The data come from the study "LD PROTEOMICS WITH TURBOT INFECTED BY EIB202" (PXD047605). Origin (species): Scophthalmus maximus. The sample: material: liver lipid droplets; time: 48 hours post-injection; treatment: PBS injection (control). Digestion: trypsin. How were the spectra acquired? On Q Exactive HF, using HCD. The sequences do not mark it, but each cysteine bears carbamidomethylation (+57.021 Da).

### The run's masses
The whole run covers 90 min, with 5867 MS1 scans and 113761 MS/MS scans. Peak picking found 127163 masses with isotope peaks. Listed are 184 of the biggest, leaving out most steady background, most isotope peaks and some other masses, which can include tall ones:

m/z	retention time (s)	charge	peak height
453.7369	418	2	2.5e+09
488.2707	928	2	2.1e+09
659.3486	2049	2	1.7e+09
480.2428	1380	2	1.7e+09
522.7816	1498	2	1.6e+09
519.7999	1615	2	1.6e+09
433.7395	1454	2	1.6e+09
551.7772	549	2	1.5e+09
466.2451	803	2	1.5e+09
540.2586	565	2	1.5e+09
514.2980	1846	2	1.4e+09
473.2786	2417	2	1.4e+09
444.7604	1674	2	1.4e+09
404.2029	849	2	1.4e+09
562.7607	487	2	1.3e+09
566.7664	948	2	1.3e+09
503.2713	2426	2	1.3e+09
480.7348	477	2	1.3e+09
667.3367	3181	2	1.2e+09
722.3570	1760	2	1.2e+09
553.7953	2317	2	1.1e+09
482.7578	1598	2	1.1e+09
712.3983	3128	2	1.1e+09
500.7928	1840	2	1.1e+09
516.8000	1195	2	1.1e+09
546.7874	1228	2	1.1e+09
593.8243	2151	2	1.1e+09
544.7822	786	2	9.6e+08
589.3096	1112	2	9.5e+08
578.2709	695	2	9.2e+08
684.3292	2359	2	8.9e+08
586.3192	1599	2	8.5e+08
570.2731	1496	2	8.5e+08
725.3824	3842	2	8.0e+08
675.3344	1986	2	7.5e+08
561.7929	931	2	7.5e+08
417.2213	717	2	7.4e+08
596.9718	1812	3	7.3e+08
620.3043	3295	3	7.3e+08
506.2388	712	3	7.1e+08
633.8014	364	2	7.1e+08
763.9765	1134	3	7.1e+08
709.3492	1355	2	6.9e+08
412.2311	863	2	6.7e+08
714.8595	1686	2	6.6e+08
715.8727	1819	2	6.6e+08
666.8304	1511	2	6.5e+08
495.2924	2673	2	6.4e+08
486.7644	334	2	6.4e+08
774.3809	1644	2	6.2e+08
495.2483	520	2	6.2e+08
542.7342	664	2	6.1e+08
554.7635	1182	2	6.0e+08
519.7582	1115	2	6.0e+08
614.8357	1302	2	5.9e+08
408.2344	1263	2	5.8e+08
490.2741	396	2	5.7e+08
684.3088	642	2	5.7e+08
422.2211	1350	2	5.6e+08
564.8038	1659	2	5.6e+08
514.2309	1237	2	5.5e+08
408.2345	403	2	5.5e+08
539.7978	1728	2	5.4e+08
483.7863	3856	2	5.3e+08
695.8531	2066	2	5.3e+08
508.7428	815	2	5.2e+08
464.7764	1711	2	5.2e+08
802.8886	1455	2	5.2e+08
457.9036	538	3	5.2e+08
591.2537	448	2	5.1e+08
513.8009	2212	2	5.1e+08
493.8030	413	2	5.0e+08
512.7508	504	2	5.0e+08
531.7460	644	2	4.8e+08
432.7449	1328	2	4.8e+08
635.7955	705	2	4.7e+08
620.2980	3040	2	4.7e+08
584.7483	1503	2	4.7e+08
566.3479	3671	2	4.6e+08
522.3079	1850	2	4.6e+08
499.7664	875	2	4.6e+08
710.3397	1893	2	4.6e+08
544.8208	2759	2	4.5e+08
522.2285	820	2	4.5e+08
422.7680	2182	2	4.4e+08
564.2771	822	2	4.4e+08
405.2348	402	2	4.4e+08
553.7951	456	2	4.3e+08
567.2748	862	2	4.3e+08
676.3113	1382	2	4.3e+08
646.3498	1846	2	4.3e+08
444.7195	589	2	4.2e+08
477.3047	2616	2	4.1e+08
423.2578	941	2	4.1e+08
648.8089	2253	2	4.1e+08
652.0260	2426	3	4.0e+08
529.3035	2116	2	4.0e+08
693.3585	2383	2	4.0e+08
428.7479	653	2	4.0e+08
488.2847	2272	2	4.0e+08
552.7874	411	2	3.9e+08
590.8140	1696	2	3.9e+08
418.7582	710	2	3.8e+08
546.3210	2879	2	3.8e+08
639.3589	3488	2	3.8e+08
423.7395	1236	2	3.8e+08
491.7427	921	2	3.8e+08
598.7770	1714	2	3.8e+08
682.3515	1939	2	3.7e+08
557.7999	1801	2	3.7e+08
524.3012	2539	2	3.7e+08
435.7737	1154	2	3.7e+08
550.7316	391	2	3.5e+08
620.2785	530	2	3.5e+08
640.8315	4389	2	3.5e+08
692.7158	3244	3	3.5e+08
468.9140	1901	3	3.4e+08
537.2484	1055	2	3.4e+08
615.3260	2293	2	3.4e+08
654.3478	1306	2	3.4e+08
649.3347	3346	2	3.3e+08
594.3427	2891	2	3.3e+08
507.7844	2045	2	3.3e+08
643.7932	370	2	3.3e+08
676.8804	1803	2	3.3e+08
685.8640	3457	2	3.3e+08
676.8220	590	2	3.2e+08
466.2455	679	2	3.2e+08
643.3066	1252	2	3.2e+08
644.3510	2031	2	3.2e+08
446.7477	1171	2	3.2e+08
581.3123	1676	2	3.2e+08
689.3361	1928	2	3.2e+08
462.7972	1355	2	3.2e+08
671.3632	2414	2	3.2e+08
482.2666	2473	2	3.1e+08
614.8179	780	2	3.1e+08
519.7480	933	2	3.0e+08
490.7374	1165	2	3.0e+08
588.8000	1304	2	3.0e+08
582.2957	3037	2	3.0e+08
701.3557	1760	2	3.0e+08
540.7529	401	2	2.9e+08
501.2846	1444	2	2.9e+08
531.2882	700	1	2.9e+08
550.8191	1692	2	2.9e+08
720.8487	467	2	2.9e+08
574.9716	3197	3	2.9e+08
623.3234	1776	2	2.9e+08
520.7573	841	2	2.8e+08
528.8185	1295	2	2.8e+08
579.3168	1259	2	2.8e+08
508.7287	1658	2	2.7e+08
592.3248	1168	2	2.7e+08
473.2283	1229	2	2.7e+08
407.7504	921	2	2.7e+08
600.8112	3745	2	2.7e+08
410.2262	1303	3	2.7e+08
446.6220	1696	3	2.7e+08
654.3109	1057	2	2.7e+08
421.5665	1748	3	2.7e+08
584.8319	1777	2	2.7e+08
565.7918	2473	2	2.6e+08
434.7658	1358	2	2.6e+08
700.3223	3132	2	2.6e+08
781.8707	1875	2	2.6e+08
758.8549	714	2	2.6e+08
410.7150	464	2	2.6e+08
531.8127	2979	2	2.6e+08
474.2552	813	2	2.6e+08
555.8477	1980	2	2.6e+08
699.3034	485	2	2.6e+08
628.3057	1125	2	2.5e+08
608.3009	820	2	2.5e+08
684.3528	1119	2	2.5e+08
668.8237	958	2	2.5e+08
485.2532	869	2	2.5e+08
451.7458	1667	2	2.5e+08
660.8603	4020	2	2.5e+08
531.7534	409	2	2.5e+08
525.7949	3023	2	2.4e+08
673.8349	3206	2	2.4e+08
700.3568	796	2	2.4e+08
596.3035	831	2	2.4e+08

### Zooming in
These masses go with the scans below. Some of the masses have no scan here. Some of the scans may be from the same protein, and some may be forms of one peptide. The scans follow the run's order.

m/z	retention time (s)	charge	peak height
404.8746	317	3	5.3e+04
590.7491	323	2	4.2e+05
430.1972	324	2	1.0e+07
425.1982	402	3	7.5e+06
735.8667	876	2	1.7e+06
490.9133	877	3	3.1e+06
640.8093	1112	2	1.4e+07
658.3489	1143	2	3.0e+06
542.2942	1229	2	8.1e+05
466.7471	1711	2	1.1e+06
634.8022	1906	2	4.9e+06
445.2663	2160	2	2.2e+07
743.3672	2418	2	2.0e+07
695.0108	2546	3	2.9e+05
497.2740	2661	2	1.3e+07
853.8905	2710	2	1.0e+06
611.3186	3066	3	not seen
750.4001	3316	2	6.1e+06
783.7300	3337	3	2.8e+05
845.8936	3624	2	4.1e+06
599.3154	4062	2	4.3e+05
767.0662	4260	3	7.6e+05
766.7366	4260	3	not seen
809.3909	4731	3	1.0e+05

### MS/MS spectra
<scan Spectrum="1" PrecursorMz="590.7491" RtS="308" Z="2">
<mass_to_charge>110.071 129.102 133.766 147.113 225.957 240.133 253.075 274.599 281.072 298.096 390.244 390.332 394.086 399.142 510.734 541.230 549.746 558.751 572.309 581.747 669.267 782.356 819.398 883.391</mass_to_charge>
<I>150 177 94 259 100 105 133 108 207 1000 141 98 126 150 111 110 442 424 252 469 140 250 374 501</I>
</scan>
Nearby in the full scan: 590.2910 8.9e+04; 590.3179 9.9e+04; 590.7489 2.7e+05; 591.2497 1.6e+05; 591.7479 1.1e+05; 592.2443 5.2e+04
Leading candidate: CHTIM[+15.9949]NCTK
Confidence in the match: 99%
Also possible: none close
Fragment matches: immonium H = 110.071; y1-H2O = 129.102; y1 = 147.113; b2 = 298.096; b3 = 399.142; y8++ = 510.734; precursor-CH4SO++ = 558.751; precursor-H2O++ = 581.747; y5 = 669.267; y6 = 782.356; y7-CH4SO = 819.398; y7 = 883.391

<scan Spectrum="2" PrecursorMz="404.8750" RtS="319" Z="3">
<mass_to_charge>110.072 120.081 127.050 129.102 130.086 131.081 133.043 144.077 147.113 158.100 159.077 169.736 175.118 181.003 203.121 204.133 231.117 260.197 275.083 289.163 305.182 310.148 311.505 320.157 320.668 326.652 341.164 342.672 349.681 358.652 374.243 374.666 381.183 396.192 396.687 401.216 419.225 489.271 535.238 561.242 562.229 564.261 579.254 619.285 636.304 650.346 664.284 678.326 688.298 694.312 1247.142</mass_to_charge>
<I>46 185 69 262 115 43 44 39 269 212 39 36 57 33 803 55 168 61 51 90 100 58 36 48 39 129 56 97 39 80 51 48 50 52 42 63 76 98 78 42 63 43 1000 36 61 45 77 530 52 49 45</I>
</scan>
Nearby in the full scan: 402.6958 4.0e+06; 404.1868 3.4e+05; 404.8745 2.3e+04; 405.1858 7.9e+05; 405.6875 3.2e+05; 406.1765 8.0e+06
Leading candidate: unassigned

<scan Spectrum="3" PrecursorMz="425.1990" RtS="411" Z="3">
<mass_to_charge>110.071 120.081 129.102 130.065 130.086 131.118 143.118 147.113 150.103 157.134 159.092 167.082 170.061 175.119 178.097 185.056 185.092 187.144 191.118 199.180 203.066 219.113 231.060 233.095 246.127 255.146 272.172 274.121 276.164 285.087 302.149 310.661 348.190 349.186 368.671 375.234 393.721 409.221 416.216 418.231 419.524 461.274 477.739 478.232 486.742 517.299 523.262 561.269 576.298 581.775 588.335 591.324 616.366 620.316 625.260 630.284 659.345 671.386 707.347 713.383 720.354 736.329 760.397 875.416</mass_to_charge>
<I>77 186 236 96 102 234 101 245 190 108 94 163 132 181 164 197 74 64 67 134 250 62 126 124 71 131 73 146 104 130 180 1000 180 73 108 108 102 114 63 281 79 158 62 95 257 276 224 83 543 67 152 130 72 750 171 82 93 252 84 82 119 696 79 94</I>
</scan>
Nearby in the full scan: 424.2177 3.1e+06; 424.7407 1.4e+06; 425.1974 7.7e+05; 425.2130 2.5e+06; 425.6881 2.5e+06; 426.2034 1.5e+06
Leading candidate: WDPDTSGDKPR
Confidence in the match: 90%
Also possible: none close
Fragment matches: immonium W = 159.092; y1 = 175.119; y2-NH3 = 255.146; y2 = 272.172; a2 = 274.121; precursor-NH3+++ = 419.524; y9-H2O++ = 477.739; y9-NH3++ = 478.232; y9++ = 486.742; y6 = 659.345; y7 = 760.397; y8 = 875.416

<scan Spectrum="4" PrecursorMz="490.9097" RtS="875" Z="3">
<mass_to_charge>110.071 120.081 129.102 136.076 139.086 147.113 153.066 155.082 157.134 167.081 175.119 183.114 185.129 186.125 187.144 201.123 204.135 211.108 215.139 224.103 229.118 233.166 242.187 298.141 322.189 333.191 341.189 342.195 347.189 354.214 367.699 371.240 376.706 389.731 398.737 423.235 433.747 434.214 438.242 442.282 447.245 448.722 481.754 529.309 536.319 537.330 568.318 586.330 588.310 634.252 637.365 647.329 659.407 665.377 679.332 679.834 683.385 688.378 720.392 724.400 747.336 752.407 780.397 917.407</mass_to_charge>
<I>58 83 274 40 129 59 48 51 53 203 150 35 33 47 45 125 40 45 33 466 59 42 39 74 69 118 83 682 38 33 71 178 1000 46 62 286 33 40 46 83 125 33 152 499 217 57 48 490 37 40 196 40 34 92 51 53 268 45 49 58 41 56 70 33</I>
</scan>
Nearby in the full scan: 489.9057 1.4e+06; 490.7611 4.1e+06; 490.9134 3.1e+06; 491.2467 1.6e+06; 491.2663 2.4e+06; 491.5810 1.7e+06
Leading candidate: IKNEM[+15.9949]DSTLTFR
Confidence in the match: 90%
Also possible: none close
Fragment matches: immonium F = 120.081; y1 = 175.119; b2 = 242.187; y2 = 322.189; y3 = 423.235; y4 = 536.319; y5 = 637.365; y11-CH4SO++ = 647.329; y11++ = 679.332; y11++ iso1 = 679.834; y6 = 724.400; b6 = 747.336; b8-H2O = 917.407

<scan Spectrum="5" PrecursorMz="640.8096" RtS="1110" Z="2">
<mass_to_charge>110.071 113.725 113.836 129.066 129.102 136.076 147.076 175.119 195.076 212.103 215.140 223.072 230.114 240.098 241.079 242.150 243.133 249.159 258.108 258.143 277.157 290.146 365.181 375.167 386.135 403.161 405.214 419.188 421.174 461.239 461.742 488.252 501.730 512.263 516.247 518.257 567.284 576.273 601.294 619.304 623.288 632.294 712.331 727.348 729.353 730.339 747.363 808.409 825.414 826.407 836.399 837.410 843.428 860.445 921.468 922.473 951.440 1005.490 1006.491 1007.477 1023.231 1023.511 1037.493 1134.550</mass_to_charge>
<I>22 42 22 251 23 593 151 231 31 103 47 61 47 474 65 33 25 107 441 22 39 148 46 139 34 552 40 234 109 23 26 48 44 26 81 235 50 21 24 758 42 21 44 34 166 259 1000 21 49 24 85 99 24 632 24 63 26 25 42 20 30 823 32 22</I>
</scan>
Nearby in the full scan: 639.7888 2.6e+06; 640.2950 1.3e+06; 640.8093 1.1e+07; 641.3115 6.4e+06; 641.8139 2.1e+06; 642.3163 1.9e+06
Leading candidate: EQYLQTVEDR
Confidence in the match: 99%
Also possible: none close
Fragment matches: immonium Y = 136.076; y1 = 175.119; a2 = 230.114; b2-H2O = 240.098; b2-NH3 = 241.079; internal LQ = 242.150; internal YL-CO = 249.159; b2 = 258.108; internal YL = 277.157; y2 = 290.146; y6-H2O++ = 365.181; b3-H2O = 403.161; internal QYL = 405.214; y3 = 419.188; b3 = 421.174; y8++ = 512.263; b4-H2O = 516.247; y4 = 518.257; y9-H2O++ = 567.284; y5-H2O = 601.294; y5 = 619.304; precursor-NH3++ = 632.294; y6-H2O = 729.353; y6-NH3 = 730.339; y6 = 747.363; y7-NH3 = 843.428; y7 = 860.445; y8-NH3 = 1006.491; y8 = 1023.511; y9-NH3 = 1134.550

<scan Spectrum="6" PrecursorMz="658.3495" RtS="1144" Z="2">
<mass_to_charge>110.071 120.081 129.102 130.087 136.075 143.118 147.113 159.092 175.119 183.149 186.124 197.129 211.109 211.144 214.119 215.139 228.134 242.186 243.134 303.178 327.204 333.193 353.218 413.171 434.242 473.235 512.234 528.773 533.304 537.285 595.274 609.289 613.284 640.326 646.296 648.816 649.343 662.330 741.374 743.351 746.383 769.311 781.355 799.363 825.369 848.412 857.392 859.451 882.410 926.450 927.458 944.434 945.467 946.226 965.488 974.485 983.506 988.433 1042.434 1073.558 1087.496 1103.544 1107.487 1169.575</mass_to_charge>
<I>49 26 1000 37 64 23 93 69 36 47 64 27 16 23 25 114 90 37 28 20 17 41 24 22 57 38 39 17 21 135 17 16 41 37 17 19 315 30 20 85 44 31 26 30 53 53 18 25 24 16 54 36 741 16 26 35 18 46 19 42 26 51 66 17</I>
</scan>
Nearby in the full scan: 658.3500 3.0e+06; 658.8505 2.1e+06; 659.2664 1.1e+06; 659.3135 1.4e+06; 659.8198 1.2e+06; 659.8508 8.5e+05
Leading candidate: ELKPGEEVTWK
Confidence in the match: 99%
Also possible: none close
Fragment matches: y1-H2O = 129.102; y1-NH3 = 130.087; y1 = 147.113; immonium W = 159.092; a2 = 215.139; internal LK = 242.186; b2 = 243.134; y2 = 333.193; b3-H2O = 353.218; y3 = 434.242; y8++ = 473.235; internal PGEEV = 512.234; y9-NH3++ = 528.773; y4 = 533.304; y9++ = 537.285; internal PGEEVT = 613.284; precursor-H2O++ = 649.343; y7 = 848.412; y8-H2O = 927.458; y8 = 945.467; b9-H2O = 965.488; b9 = 983.506; y9 = 1073.558; b10 = 1169.575

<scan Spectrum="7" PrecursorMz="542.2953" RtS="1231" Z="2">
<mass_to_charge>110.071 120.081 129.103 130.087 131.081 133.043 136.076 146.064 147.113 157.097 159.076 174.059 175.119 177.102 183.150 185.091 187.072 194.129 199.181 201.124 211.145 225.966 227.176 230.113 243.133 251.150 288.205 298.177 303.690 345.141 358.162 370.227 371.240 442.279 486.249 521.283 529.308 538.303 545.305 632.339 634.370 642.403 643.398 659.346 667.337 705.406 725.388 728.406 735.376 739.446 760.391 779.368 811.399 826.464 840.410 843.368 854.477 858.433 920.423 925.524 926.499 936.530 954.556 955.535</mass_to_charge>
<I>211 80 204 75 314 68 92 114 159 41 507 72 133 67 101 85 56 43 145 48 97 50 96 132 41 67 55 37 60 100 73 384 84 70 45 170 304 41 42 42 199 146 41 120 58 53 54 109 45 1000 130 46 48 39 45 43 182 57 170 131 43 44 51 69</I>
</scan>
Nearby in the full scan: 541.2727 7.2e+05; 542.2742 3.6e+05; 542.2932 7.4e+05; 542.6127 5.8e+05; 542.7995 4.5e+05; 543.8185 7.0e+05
Leading candidate: SAADPLSAPVR
Confidence in the match: 99%
Also possible: none close
Fragment matches: a2 = 131.081; b2 = 159.076; y1 = 175.119; internal PL-CO = 183.150; internal AD = 187.072; internal LS = 201.124; internal PL = 211.145; b3 = 230.113; internal PLS = 298.177; b4 = 345.141; y7++ = 370.227; y3 = 371.240; y4 = 442.279; y5 = 529.308; y6 = 642.403; y7 = 739.446; y8 = 854.477; y9 = 925.524
Probable second peptide in the scan: LHVGNIACTNQELR, charge 3, m/z 542.28; its peaks: b2 = 251.150; y2 = 288.205; b5 = 521.283; y4 = 545.305; b6 = 634.370; y5 = 659.346; b7 = 705.406; y6 = 760.391; y7 = 920.423

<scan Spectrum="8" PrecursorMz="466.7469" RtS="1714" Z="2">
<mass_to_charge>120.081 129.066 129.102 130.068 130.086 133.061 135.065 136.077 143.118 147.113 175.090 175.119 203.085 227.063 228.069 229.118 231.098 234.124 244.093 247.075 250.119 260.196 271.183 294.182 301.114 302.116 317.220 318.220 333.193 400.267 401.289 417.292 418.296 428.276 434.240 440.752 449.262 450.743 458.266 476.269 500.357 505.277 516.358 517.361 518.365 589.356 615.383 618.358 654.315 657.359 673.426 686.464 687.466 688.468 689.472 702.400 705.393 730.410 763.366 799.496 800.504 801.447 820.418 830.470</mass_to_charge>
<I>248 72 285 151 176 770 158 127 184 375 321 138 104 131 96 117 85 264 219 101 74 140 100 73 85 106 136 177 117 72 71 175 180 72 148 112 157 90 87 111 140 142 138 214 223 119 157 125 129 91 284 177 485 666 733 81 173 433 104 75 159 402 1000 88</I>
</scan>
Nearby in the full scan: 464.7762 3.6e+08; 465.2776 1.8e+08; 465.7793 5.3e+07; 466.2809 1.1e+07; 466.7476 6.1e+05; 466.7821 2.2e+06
Leading candidate: MADDVLLR
Confidence in the match: 90%
Also possible: none close
Fragment matches: a2 = 175.090; y1 = 175.119; b2 = 203.085; y3 = 401.289; y4 = 500.357; y5 = 615.383; y6 = 730.410; y7 = 801.447

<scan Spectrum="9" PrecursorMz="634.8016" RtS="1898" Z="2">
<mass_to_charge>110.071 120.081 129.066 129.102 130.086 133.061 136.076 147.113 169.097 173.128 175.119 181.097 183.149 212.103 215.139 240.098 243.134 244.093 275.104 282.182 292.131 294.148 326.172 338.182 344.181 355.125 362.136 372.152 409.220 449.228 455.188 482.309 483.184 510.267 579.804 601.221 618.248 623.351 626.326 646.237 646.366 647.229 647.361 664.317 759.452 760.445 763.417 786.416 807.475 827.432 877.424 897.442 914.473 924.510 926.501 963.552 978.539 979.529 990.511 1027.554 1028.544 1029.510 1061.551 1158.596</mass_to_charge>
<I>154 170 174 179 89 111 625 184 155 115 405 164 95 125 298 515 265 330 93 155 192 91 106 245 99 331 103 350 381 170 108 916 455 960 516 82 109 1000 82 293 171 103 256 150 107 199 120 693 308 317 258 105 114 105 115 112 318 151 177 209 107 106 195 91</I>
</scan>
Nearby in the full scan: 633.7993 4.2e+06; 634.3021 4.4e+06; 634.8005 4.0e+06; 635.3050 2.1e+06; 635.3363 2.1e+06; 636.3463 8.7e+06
Leading candidate: [-17.0265]-QQDQYLTAYR
Confidence in the match: 99%
Also possible: none close
Fragment matches: immonium Y = 136.076; y1 = 175.119; a2 = 212.103; internal LT = 215.139; b2 = 240.098; internal QD = 244.093; internal QY = 292.131; y2 = 338.182; b3 = 355.125; internal QDQ = 372.152; y3 = 409.220; y7-NH3++ = 449.228; a4 = 455.188; b4 = 483.184; y4 = 510.267; y5 = 623.351; y6 = 786.416; y7-NH3 = 897.442; y7 = 914.473; y8 = 1029.510
Probable second peptide in the scan: IETVGTLYVM[+15.9949]K, charge 2, m/z 635.34; its peaks: y1 = 147.113; b2 = 243.134; y2 = 294.148; b3 = 344.181; y7 = 827.432; y8 = 926.501; y9 = 1027.554

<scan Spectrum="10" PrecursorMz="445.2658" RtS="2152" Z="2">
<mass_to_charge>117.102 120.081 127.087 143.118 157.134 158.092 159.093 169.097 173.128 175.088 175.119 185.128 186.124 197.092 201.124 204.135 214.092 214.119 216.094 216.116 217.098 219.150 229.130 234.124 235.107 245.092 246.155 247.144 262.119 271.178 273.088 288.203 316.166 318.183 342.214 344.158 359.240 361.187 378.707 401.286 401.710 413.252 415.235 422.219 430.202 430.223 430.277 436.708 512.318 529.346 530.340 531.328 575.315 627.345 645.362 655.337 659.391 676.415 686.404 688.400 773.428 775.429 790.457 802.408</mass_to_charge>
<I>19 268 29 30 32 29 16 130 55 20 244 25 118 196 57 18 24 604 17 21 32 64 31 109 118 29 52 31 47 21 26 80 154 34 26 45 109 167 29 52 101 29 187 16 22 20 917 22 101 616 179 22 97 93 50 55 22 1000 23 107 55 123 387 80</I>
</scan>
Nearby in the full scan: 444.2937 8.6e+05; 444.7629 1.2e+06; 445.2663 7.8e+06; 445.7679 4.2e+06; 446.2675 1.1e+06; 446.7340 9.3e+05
Leading candidate: VNFVALAR
Confidence in the match: 99%
Also possible: none close
Fragment matches: immonium F = 120.081; internal AL-CO = 157.134; y1-NH3 = 158.092; y1 = 175.119; internal AL = 185.128; a2 = 186.124; b2-NH3 = 197.092; b2 = 214.119; internal FV-CO = 219.150; y2-NH3 = 229.130; internal NF-CO = 234.124; y2 = 246.155; internal FV = 247.144; internal NF = 262.119; internal FVA = 318.183; y3-NH3 = 342.214; b3-NH3 = 344.158; y3 = 359.240; b3 = 361.187; y4-NH3 = 413.252; y4 = 430.277; y5-NH3 = 512.318; y5 = 529.346; b6-NH3 = 627.345; y6-NH3 = 659.391; y6 = 676.415; y7-NH3 = 773.428; y7 = 790.457

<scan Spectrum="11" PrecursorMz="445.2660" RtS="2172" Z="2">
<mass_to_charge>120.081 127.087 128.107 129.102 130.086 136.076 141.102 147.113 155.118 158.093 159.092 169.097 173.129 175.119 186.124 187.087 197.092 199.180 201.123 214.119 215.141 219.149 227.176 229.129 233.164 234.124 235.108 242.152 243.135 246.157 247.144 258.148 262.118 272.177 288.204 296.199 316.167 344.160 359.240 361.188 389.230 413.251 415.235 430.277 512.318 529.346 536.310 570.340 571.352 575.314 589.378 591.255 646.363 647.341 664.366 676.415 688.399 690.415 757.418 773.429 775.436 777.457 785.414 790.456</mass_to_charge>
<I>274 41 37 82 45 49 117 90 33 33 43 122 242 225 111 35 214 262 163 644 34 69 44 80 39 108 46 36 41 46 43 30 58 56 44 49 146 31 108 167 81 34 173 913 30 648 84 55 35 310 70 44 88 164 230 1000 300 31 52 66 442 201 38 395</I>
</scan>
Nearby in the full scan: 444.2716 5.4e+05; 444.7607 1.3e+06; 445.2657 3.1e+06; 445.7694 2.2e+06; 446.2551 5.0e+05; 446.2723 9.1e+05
The same precursor as scan 10 and at about the same time. Recurring here: that scan's b3, y1, y2, y3, y4, y5, y6 and y7.
Leading candidate: VNFVALAR
Confidence in the match: 99%
Also possible: none close
Fragment matches: immonium F = 120.081; y1-NH3 = 158.093; y1 = 175.119; a2 = 186.124; b2-NH3 = 197.092; b2 = 214.119; internal FV-CO = 219.149; y2-NH3 = 229.129; internal NF-CO = 234.124; y2 = 246.157; internal FV = 247.144; internal NF = 262.118; b3-NH3 = 344.160; y3 = 359.240; b3 = 361.188; y4-NH3 = 413.251; y4 = 430.277; y5-NH3 = 512.318; y5 = 529.346; y6 = 676.415; y7-NH3 = 773.429; y7 = 790.456

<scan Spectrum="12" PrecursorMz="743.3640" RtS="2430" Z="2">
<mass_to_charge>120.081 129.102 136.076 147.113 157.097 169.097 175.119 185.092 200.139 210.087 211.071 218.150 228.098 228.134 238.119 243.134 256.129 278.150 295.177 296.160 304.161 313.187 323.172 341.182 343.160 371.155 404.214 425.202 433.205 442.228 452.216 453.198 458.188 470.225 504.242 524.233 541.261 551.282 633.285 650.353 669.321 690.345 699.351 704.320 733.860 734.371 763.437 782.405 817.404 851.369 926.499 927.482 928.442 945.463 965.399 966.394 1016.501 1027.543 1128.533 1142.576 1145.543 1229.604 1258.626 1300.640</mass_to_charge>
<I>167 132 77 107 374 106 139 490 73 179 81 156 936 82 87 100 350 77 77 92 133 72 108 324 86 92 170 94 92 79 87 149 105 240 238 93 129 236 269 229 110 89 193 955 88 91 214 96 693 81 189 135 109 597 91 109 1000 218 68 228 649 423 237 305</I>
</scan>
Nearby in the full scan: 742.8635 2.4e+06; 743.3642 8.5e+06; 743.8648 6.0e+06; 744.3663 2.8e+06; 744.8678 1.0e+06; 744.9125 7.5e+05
Leading candidate: unknown
Several fragments fit a peptide of similar m/z: SPASDTYIVFGEAK, charge 2, m/z 742.87; its peaks: y1 = 147.113; b2 = 185.092; y2 = 218.150; b3 = 256.129; b4 = 343.160; y4 = 404.214; b5 = 458.188; y5 = 551.282; y6 = 650.353; y7 = 763.437; y8 = 926.499; y9 = 1027.543; y10 = 1142.576; y11 = 1229.604; y12 = 1300.640

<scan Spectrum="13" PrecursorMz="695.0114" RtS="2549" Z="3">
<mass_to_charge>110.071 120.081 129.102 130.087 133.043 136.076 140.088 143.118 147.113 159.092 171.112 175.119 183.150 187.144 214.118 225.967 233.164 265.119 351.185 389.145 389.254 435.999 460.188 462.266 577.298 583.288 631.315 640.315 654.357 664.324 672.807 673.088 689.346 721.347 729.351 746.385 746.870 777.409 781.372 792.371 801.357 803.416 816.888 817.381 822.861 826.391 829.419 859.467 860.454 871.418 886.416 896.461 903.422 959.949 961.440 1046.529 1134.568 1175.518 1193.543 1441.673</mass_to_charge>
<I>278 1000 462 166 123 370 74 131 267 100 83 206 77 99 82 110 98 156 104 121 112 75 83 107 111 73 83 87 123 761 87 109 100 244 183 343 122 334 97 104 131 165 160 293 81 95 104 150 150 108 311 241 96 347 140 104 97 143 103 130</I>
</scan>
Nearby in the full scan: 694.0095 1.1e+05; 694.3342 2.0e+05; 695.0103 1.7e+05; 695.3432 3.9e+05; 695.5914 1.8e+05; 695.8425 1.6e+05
Leading candidate: EYNALTEKDEILSDVTSR
Confidence in the match: 99%
Also possible: none close
Fragment matches: immonium Y = 136.076; y1 = 175.119; a2 = 265.119; b3-H2O = 389.145; b4-H2O = 460.188; y4 = 462.266; y5 = 577.298; y6 = 664.324; precursor-NH3+++ = 689.346; y13++ = 746.870; y7 = 777.409; y14++ = 803.416; y10 = 1134.568; b10-H2O = 1175.518; b10 = 1193.543

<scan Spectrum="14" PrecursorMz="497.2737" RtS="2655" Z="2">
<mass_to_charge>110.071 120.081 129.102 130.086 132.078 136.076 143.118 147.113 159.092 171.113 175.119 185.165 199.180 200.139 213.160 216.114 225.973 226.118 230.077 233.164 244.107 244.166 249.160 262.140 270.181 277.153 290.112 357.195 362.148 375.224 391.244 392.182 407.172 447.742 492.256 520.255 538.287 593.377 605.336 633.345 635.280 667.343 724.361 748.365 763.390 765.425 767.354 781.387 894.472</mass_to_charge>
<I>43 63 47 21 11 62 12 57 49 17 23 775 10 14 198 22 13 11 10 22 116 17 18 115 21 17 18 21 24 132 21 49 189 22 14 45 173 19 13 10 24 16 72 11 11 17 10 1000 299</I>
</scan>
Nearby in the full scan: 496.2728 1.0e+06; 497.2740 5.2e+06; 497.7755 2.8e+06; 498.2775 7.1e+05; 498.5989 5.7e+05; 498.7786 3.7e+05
Leading candidate: VLGWYLDK
Confidence in the match: 99%
Also possible: none close
Fragment matches: y1-H2O = 129.102; y1-NH3 = 130.086; immonium Y = 136.076; internal LG-CO = 143.118; y1 = 147.113; immonium W = 159.092; internal LG = 171.113; a2 = 185.165; b2 = 213.160; internal GW-CO = 216.114; internal GW = 244.107; internal YL-CO = 249.160; y2 = 262.140; b3 = 270.181; internal YL = 277.153; internal LGW = 357.195; y3 = 375.224; internal YLD = 392.182; internal GWY = 407.172; y7++ = 447.742; internal LGWY = 520.255; y4 = 538.287; y5 = 724.361; y6 = 781.387; y7 = 894.472

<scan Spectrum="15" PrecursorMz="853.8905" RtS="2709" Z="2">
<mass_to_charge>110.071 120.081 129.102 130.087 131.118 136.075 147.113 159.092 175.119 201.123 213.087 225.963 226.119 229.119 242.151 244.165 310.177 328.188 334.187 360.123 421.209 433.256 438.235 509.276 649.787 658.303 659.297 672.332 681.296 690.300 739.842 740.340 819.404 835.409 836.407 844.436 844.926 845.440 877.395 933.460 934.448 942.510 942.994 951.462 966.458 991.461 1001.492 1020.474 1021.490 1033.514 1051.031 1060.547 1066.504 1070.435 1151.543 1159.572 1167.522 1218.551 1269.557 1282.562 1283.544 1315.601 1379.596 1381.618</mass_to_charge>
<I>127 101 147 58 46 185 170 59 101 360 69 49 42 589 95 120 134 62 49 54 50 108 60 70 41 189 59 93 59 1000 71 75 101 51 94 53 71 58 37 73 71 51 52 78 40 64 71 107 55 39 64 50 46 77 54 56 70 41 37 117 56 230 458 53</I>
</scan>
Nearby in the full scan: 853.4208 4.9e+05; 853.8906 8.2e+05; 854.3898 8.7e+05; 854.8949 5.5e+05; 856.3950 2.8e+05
Leading candidate: DLVPDM[+15.9949]SNFYAQYK
Confidence in the match: 99%
Also possible: none close
Fragment matches: immonium F = 120.081; y1-H2O = 129.102; y1-NH3 = 130.087; immonium Y = 136.075; y1 = 147.113; a2 = 201.123; internal PD = 213.087; b2 = 229.119; y2 = 310.177; b3 = 328.188; internal PDM[+15.9949] = 360.123; y3-NH3 = 421.209; y3 = 438.235; y4 = 509.276; y11-CH4SO++ = 658.303; y5 = 672.332; y11-H2O++ = 681.296; y11++ = 690.300; y12++ = 739.842; y12++ iso1 = 740.340; y6 = 819.404; y7 = 933.460; y8 = 1020.474; y9 = 1167.522; y10-CH4SO = 1218.551; b11 = 1269.557; y10 = 1282.562; y11-CH4SO = 1315.601; y11 = 1379.596

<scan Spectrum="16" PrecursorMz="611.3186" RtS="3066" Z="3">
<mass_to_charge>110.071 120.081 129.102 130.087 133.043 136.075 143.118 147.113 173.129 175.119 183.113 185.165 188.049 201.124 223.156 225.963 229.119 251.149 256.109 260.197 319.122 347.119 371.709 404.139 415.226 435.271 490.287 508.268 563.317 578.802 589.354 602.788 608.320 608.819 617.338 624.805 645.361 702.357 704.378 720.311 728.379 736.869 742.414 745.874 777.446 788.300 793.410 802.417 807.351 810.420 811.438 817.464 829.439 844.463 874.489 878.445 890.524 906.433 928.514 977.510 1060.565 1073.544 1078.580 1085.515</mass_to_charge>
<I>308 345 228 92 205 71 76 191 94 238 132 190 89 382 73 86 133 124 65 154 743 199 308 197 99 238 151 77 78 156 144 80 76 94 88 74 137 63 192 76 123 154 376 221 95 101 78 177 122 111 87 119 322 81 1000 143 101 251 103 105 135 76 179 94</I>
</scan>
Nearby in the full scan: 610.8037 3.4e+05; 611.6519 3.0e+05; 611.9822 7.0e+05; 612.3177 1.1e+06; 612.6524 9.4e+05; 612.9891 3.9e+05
Leading candidate: EVLSSTHTVQLEWFR
Confidence in the match: 99%
Also possible: none close
Fragment matches: immonium H = 110.071; immonium F = 120.081; y1 = 175.119; a2 = 201.124; b2 = 229.119; y3 = 508.268; y9++ = 608.320; y9++ iso1 = 608.819; y11++ = 702.357; y12-H2O++ = 736.869; y12++ = 745.874; y13-H2O++ = 793.410; y13++ = 802.417; y6 = 878.445; y8-H2O = 1060.565; y8 = 1078.580
Probable second peptide in the scan: CWGLDVTELK, charge 2, m/z 610.80; its peaks: y1 = 147.113; y2 = 260.197; b2 = 347.119; b3 = 404.139; y4 = 490.287; y5 = 589.354; y7 = 817.464; y8 = 874.489

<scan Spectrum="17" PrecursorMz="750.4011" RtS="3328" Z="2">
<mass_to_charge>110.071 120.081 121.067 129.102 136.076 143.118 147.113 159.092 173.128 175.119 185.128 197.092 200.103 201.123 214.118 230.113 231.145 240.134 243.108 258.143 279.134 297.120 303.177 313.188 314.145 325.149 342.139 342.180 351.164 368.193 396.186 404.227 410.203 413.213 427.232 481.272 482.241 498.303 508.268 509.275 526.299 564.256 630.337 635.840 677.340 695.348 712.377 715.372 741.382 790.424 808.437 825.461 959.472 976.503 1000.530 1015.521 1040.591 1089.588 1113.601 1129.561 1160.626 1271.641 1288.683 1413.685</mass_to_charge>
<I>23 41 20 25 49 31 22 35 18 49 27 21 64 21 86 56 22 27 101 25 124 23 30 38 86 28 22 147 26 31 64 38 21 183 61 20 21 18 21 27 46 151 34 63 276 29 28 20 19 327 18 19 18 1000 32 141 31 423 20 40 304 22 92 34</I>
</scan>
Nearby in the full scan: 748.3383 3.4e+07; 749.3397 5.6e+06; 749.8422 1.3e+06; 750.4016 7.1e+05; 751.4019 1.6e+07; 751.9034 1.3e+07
Leading candidate: QAWIELQPMGVAR isolated at M+1
Confidence in the match: 35%
Also possible: EKQPQTEINKQR isolated at M+1, probability 5%
Fragment matches under the best match: immonium W = 159.092; y1 = 175.119; b2 = 200.103; b4-NH3 = 482.241; y6 = 630.337; y12-NH3++ = 677.340; b6 = 741.382; y9 = 1000.530; y10 = 1113.601

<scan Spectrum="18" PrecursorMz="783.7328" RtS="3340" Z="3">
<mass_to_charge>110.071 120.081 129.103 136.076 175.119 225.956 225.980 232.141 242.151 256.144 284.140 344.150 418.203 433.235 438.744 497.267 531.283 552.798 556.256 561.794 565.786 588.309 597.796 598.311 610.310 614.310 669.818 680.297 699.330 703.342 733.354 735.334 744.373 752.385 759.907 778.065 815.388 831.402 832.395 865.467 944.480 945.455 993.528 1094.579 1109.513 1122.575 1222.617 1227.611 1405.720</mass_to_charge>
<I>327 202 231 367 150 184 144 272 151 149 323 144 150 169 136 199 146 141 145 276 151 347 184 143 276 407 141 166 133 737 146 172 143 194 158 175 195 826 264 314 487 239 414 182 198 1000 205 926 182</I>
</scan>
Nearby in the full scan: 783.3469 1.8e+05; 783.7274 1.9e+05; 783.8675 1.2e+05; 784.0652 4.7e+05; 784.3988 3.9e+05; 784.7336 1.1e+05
Leading candidate: RPPAGLCLQEPWLQDGLADGR
Confidence in the match: 99%
Also possible: none close
Fragment matches: y1 = 175.119; y2 = 232.141; internal LQ = 242.151; internal PW-CO = 256.144; internal PW = 284.140; y4 = 418.203; b8++ = 433.235; b9++ = 497.267; y5 = 531.283; b10++ = 561.794; y10++ = 565.786; y6 = 588.309; b11++ = 610.310; y11++ = 614.310; y12-H2O++ = 669.818; y7 = 703.342; b7 = 752.385; b13++ = 759.907; precursor-NH3+++ = 778.065; y8 = 831.402; b8 = 865.467; y9 = 944.480; b9 = 993.528; a10 = 1094.579; b10 = 1122.575; y11 = 1227.611; b12 = 1405.720

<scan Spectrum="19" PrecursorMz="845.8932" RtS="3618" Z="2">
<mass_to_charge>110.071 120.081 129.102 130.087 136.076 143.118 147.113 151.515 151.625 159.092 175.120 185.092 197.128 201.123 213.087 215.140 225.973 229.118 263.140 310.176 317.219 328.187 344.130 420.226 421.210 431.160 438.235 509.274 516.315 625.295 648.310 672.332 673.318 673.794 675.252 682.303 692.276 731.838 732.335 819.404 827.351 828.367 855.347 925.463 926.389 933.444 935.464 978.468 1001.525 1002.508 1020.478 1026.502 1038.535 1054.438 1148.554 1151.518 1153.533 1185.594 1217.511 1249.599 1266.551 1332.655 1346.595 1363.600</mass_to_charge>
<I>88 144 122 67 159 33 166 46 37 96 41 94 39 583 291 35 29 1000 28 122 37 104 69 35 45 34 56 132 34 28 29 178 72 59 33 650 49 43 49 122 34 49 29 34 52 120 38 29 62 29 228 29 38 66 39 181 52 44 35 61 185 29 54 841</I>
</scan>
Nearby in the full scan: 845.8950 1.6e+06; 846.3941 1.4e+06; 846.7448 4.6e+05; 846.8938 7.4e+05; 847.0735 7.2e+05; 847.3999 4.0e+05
Relative to scan 15, the neutral mass is about 15.99 Da lighter. Shared peaks include that scan's y1, y2, y3, y4, y5, y6, y7 and y8. Shifted by that mass, divided by the ion's charge: that scan's y9 to 1151.518, y10 to 1266.551, y11 to 1363.600, y11++ to 682.303, y12++ to 731.838.
Leading candidate: DLVPDMSNFYAQYK
Confidence in the match: 99%
Also possible: none close
Fragment matches: immonium F = 120.081; y1-H2O = 129.102; y1-NH3 = 130.087; immonium Y = 136.076; y1 = 147.113; internal PD-CO = 185.092; internal VP = 197.128; a2 = 201.123; internal PD = 213.087; b2 = 229.118; y2 = 310.176; b3 = 328.187; internal PDM = 344.130; y3-H2O = 420.226; y3-NH3 = 421.210; internal PDMS = 431.160; y3 = 438.235; y4 = 509.274; y5 = 672.332; y11-NH3++ = 673.794; y11++ = 682.303; internal PDMSNF = 692.276; y12++ = 731.838; y12++ iso1 = 732.335; y6 = 819.404; y7 = 933.444; y8 = 1020.478; y9 = 1151.518; y10 = 1266.551; y11 = 1363.600

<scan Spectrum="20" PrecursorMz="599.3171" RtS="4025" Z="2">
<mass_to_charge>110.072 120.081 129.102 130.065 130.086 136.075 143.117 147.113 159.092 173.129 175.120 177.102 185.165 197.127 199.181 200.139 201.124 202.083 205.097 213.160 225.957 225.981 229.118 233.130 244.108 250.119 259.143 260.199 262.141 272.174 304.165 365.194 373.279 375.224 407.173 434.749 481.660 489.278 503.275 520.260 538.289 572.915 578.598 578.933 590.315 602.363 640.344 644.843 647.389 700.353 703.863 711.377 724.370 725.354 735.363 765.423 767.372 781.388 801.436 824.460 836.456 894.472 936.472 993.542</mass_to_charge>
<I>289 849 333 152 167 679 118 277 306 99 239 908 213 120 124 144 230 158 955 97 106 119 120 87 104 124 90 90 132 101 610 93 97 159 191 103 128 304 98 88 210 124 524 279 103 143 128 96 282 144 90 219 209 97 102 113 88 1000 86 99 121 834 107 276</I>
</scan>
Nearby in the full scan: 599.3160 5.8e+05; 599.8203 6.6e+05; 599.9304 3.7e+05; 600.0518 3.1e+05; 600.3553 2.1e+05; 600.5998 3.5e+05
Compared with scan 14, this peptide measures about 204.09 Da heavier. The peaks in common include scan 14's y1, y2, y3, y4, y5, y6 and y7.
Leading candidate: GFVLGWYLDK
Confidence in the match: 99%
Also possible: none close
Fragment matches: immonium F = 120.081; y1-H2O = 129.102; y1-NH3 = 130.086; immonium Y = 136.075; y1 = 147.113; immonium W = 159.092; a2 = 177.102; internal VL-CO = 185.165; internal LD-CO = 201.124; b2 = 205.097; internal VL = 213.160; internal LD = 229.118; internal GW = 244.108; y2 = 262.141; b3 = 304.165; y3 = 375.224; internal GWY = 407.173; internal LGWY = 520.260; y4 = 538.289; precursor-H2O++ = 590.315; y5 = 724.370; y6 = 781.388; y7 = 894.472; y8 = 993.542

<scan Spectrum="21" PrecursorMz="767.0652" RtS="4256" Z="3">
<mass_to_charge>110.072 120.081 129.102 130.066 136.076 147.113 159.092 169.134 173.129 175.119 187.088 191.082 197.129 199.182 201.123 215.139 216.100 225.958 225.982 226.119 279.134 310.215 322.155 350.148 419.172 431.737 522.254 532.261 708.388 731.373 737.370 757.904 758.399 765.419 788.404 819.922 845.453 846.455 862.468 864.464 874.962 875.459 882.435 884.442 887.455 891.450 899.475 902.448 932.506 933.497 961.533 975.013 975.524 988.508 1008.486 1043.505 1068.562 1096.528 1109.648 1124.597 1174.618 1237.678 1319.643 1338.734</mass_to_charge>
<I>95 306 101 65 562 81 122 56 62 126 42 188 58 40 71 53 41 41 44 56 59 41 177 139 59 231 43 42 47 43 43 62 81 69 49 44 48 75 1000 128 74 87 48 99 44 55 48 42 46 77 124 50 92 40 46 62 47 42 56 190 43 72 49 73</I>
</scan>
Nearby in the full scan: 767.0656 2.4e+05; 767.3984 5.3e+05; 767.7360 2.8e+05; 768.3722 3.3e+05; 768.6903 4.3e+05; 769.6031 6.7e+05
Leading candidate: YWSIGPQQTLYVPGPWLHR isolated at M+1
Confidence in the match: 99%
Also possible: none close
Fragment matches: immonium H = 110.072; immonium Y = 136.076; immonium W = 159.092; internal VP-CO = 169.134; internal SI-CO = 173.129; y1 = 175.119; internal VP = 197.129; internal SI = 201.123; internal TL = 215.139; internal PQ = 226.119; a2 = 322.155; b2 = 350.148; b3-H2O = 419.172; y7++ = 431.737; b4-H2O = 532.261; y5 = 708.388; internal PQQTLY = 731.373; y6 = 765.419; y7-NH3 = 845.453; y14++ = 846.455; y7 = 862.468; y15++ = 874.962; y15++ iso1 = 875.459; y8 = 961.533; y17++ = 975.013; y17++ iso1 = 975.524; b9-H2O = 1043.505; y9 = 1124.597; y10 = 1237.678; b11-H2O = 1319.643; y11 = 1338.734

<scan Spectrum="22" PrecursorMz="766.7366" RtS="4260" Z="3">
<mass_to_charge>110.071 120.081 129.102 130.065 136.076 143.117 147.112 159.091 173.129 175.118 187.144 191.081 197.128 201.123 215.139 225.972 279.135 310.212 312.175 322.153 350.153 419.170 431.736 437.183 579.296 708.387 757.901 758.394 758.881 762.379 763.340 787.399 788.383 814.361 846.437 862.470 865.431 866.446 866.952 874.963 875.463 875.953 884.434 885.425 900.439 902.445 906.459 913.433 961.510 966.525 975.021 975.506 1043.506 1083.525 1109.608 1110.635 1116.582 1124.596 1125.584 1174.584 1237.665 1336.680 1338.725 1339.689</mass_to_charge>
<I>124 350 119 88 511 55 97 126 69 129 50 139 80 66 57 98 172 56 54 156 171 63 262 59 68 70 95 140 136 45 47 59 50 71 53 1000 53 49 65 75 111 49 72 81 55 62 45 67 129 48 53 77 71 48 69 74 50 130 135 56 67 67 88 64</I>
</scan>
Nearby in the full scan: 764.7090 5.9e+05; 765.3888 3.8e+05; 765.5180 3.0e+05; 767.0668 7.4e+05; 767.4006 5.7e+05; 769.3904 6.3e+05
Leading candidate: YWSIGPQQTLYVPGPWLHR
Confidence in the match: 90%
Also possible: none close
Fragment matches: immonium H = 110.071; immonium Y = 136.076; immonium W = 159.091; internal SI-CO = 173.129; y1 = 175.118; internal TL-CO = 187.144; internal VP = 197.128; internal SI = 201.123; internal TL = 215.139; y2 = 312.175; a2 = 322.153; b2 = 350.153; b3-H2O = 419.170; y7++ = 431.736; b3 = 437.183; y5 = 708.387; y7 = 862.470; y15-NH3++ = 866.446; y15-NH3++ iso1 = 866.952; y15++ = 874.963; y15++ iso1 = 875.463; y17++ = 975.021; y9 = 1124.596; b10 = 1174.584; y10 = 1237.665; y11 = 1338.725

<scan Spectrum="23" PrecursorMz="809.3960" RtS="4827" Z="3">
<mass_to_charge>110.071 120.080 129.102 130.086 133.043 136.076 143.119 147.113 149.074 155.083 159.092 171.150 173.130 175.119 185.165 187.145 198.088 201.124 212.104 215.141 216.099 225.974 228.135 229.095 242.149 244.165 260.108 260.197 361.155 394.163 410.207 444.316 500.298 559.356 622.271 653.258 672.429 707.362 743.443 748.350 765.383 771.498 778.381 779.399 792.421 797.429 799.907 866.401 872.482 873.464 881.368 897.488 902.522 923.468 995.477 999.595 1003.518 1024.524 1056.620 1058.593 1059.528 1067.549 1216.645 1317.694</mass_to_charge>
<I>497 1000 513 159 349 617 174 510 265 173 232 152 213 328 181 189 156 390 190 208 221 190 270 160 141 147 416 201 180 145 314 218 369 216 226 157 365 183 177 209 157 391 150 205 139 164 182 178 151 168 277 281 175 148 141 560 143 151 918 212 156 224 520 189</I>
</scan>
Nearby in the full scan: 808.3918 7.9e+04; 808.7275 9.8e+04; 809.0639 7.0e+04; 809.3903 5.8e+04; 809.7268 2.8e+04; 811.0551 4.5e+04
Leading candidate: MQTYEIDLN[+0.9840]TCGPMVLDALIK
Confidence in the match: 45%
Also possible: MQTYEIDLNTCGPMVLDALIK isolated at M+1, probability 45%
Fragment matches under the best match: y1-H2O = 129.102; y1-NH3 = 130.086; immonium C(cam) = 133.043; immonium Y = 136.076; y1 = 147.113; y3++ = 187.145; b2 = 260.108; y2 = 260.197; b3 = 361.155; internal TYE = 394.163; y4 = 444.316; y9++ = 500.298; y5 = 559.356; b5 = 653.258; y6 = 672.429; y7 = 771.498; b7 = 881.368; y8 = 902.522; y9 = 999.595; y18-H2O++ = 1024.524; y10 = 1056.620; y11 = 1216.645; y12 = 1317.694

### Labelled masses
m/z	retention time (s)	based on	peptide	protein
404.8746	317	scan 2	unknown	-
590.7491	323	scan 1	CHTIM[+15.9949]NCTK	Succinate dehydrogenase [ubiquinone] iron-sulfur subunit, mitochondrial (A0A6A4SV46)
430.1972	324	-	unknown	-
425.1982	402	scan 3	WDPDTSGDKPR	a variant or close relative of Succinate dehydrogenase [ubiquinone] iron-sulfur subunit, mitochondrial (A0A6A4SV46)
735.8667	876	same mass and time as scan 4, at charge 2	IKNEM[+15.9949]DSTLTFR	Succinate dehydrogenase [ubiquinone] iron-sulfur subunit, mitochondrial (A0A6A4SV46)
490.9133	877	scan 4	IKNEM[+15.9949]DSTLTFR	Succinate dehydrogenase [ubiquinone] iron-sulfur subunit, mitochondrial (A0A6A4SV46)
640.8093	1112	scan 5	EQYLQTVEDR	Succinate dehydrogenase [ubiquinone] iron-sulfur subunit, mitochondrial (A0A6A4SV46)
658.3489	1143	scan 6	ELKPGEEVTWK	NDUFB1
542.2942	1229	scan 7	SAADPLSAPVR	ncoa5
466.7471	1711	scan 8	MADDVLLR	ncoa5
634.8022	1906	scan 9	[-17.0265]-QQDQYLTAYR	NDUFB1
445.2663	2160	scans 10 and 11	VNFVALAR	NDUFB1
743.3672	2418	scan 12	unknown	-
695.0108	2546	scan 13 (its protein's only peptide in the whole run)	EYNALTEKDEILSDVTSR	ATG4B (rests on one peptide)
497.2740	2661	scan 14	VLGWYLDK	NDUFB1
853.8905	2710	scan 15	DLVPDM[+15.9949]SNFYAQYK	Succinate dehydrogenase [ubiquinone] iron-sulfur subunit, mitochondrial (A0A6A4SV46)
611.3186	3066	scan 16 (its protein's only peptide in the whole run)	EVLSSTHTVQLEWFR	Uncharacterized protein (A0A6A4TAQ5) (rests on one peptide)
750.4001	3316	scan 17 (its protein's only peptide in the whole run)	QAWIELQPMGVAR isolated at M+1 (only a guess)	Olfactomedin-like domain-containing protein (A0A6A4T6B1), if the peptide is right (rests on one peptide)
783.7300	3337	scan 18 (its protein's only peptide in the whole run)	RPPAGLCLQEPWLQDGLADGR	non-specific serine/threonine protein kinase (A0A8D3D586) (rests on one peptide)
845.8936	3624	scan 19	DLVPDMSNFYAQYK	Succinate dehydrogenase [ubiquinone] iron-sulfur subunit, mitochondrial (A0A6A4SV46)
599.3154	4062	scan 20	GFVLGWYLDK	NDUFB1
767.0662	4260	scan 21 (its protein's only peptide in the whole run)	YWSIGPQQTLYVPGPWLHR isolated at M+1	glb1l2 (rests on one peptide)
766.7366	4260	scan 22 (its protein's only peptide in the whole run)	YWSIGPQQTLYVPGPWLHR	glb1l2 (rests on one peptide)
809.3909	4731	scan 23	MQTYEIDLN[+0.9840]TCGPMVLDALIK (uncertain)	Succinate dehydrogenase [ubiquinone] iron-sulfur subunit, mitochondrial (A0A6A4SV46)

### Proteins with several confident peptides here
- Scans 1, 3, 4, 5, 15, 19 and 23: 6 peptides of Succinate dehydrogenase [ubiquinone] iron-sulfur subunit, mitochondrial (F2P81_012679, A0A6A4SV46) or of its close relatives.
- Scans 6, 9, 10, 11, 14 and 20: 5 peptides of NADH dehydrogenase [ubiquinone] 1 beta subcomplex subunit 1 (NDUFB1, A0A2U9CWK1). These scans cover residues 2-9, 20-39 and 48-58 of its 58 residues.
- Scans 7 and 8: 2 peptides of RRM domain-containing protein (ncoa5, A0A8D3AEX5). These scans cover residues 419-426 and 472-482 of its 666 residues.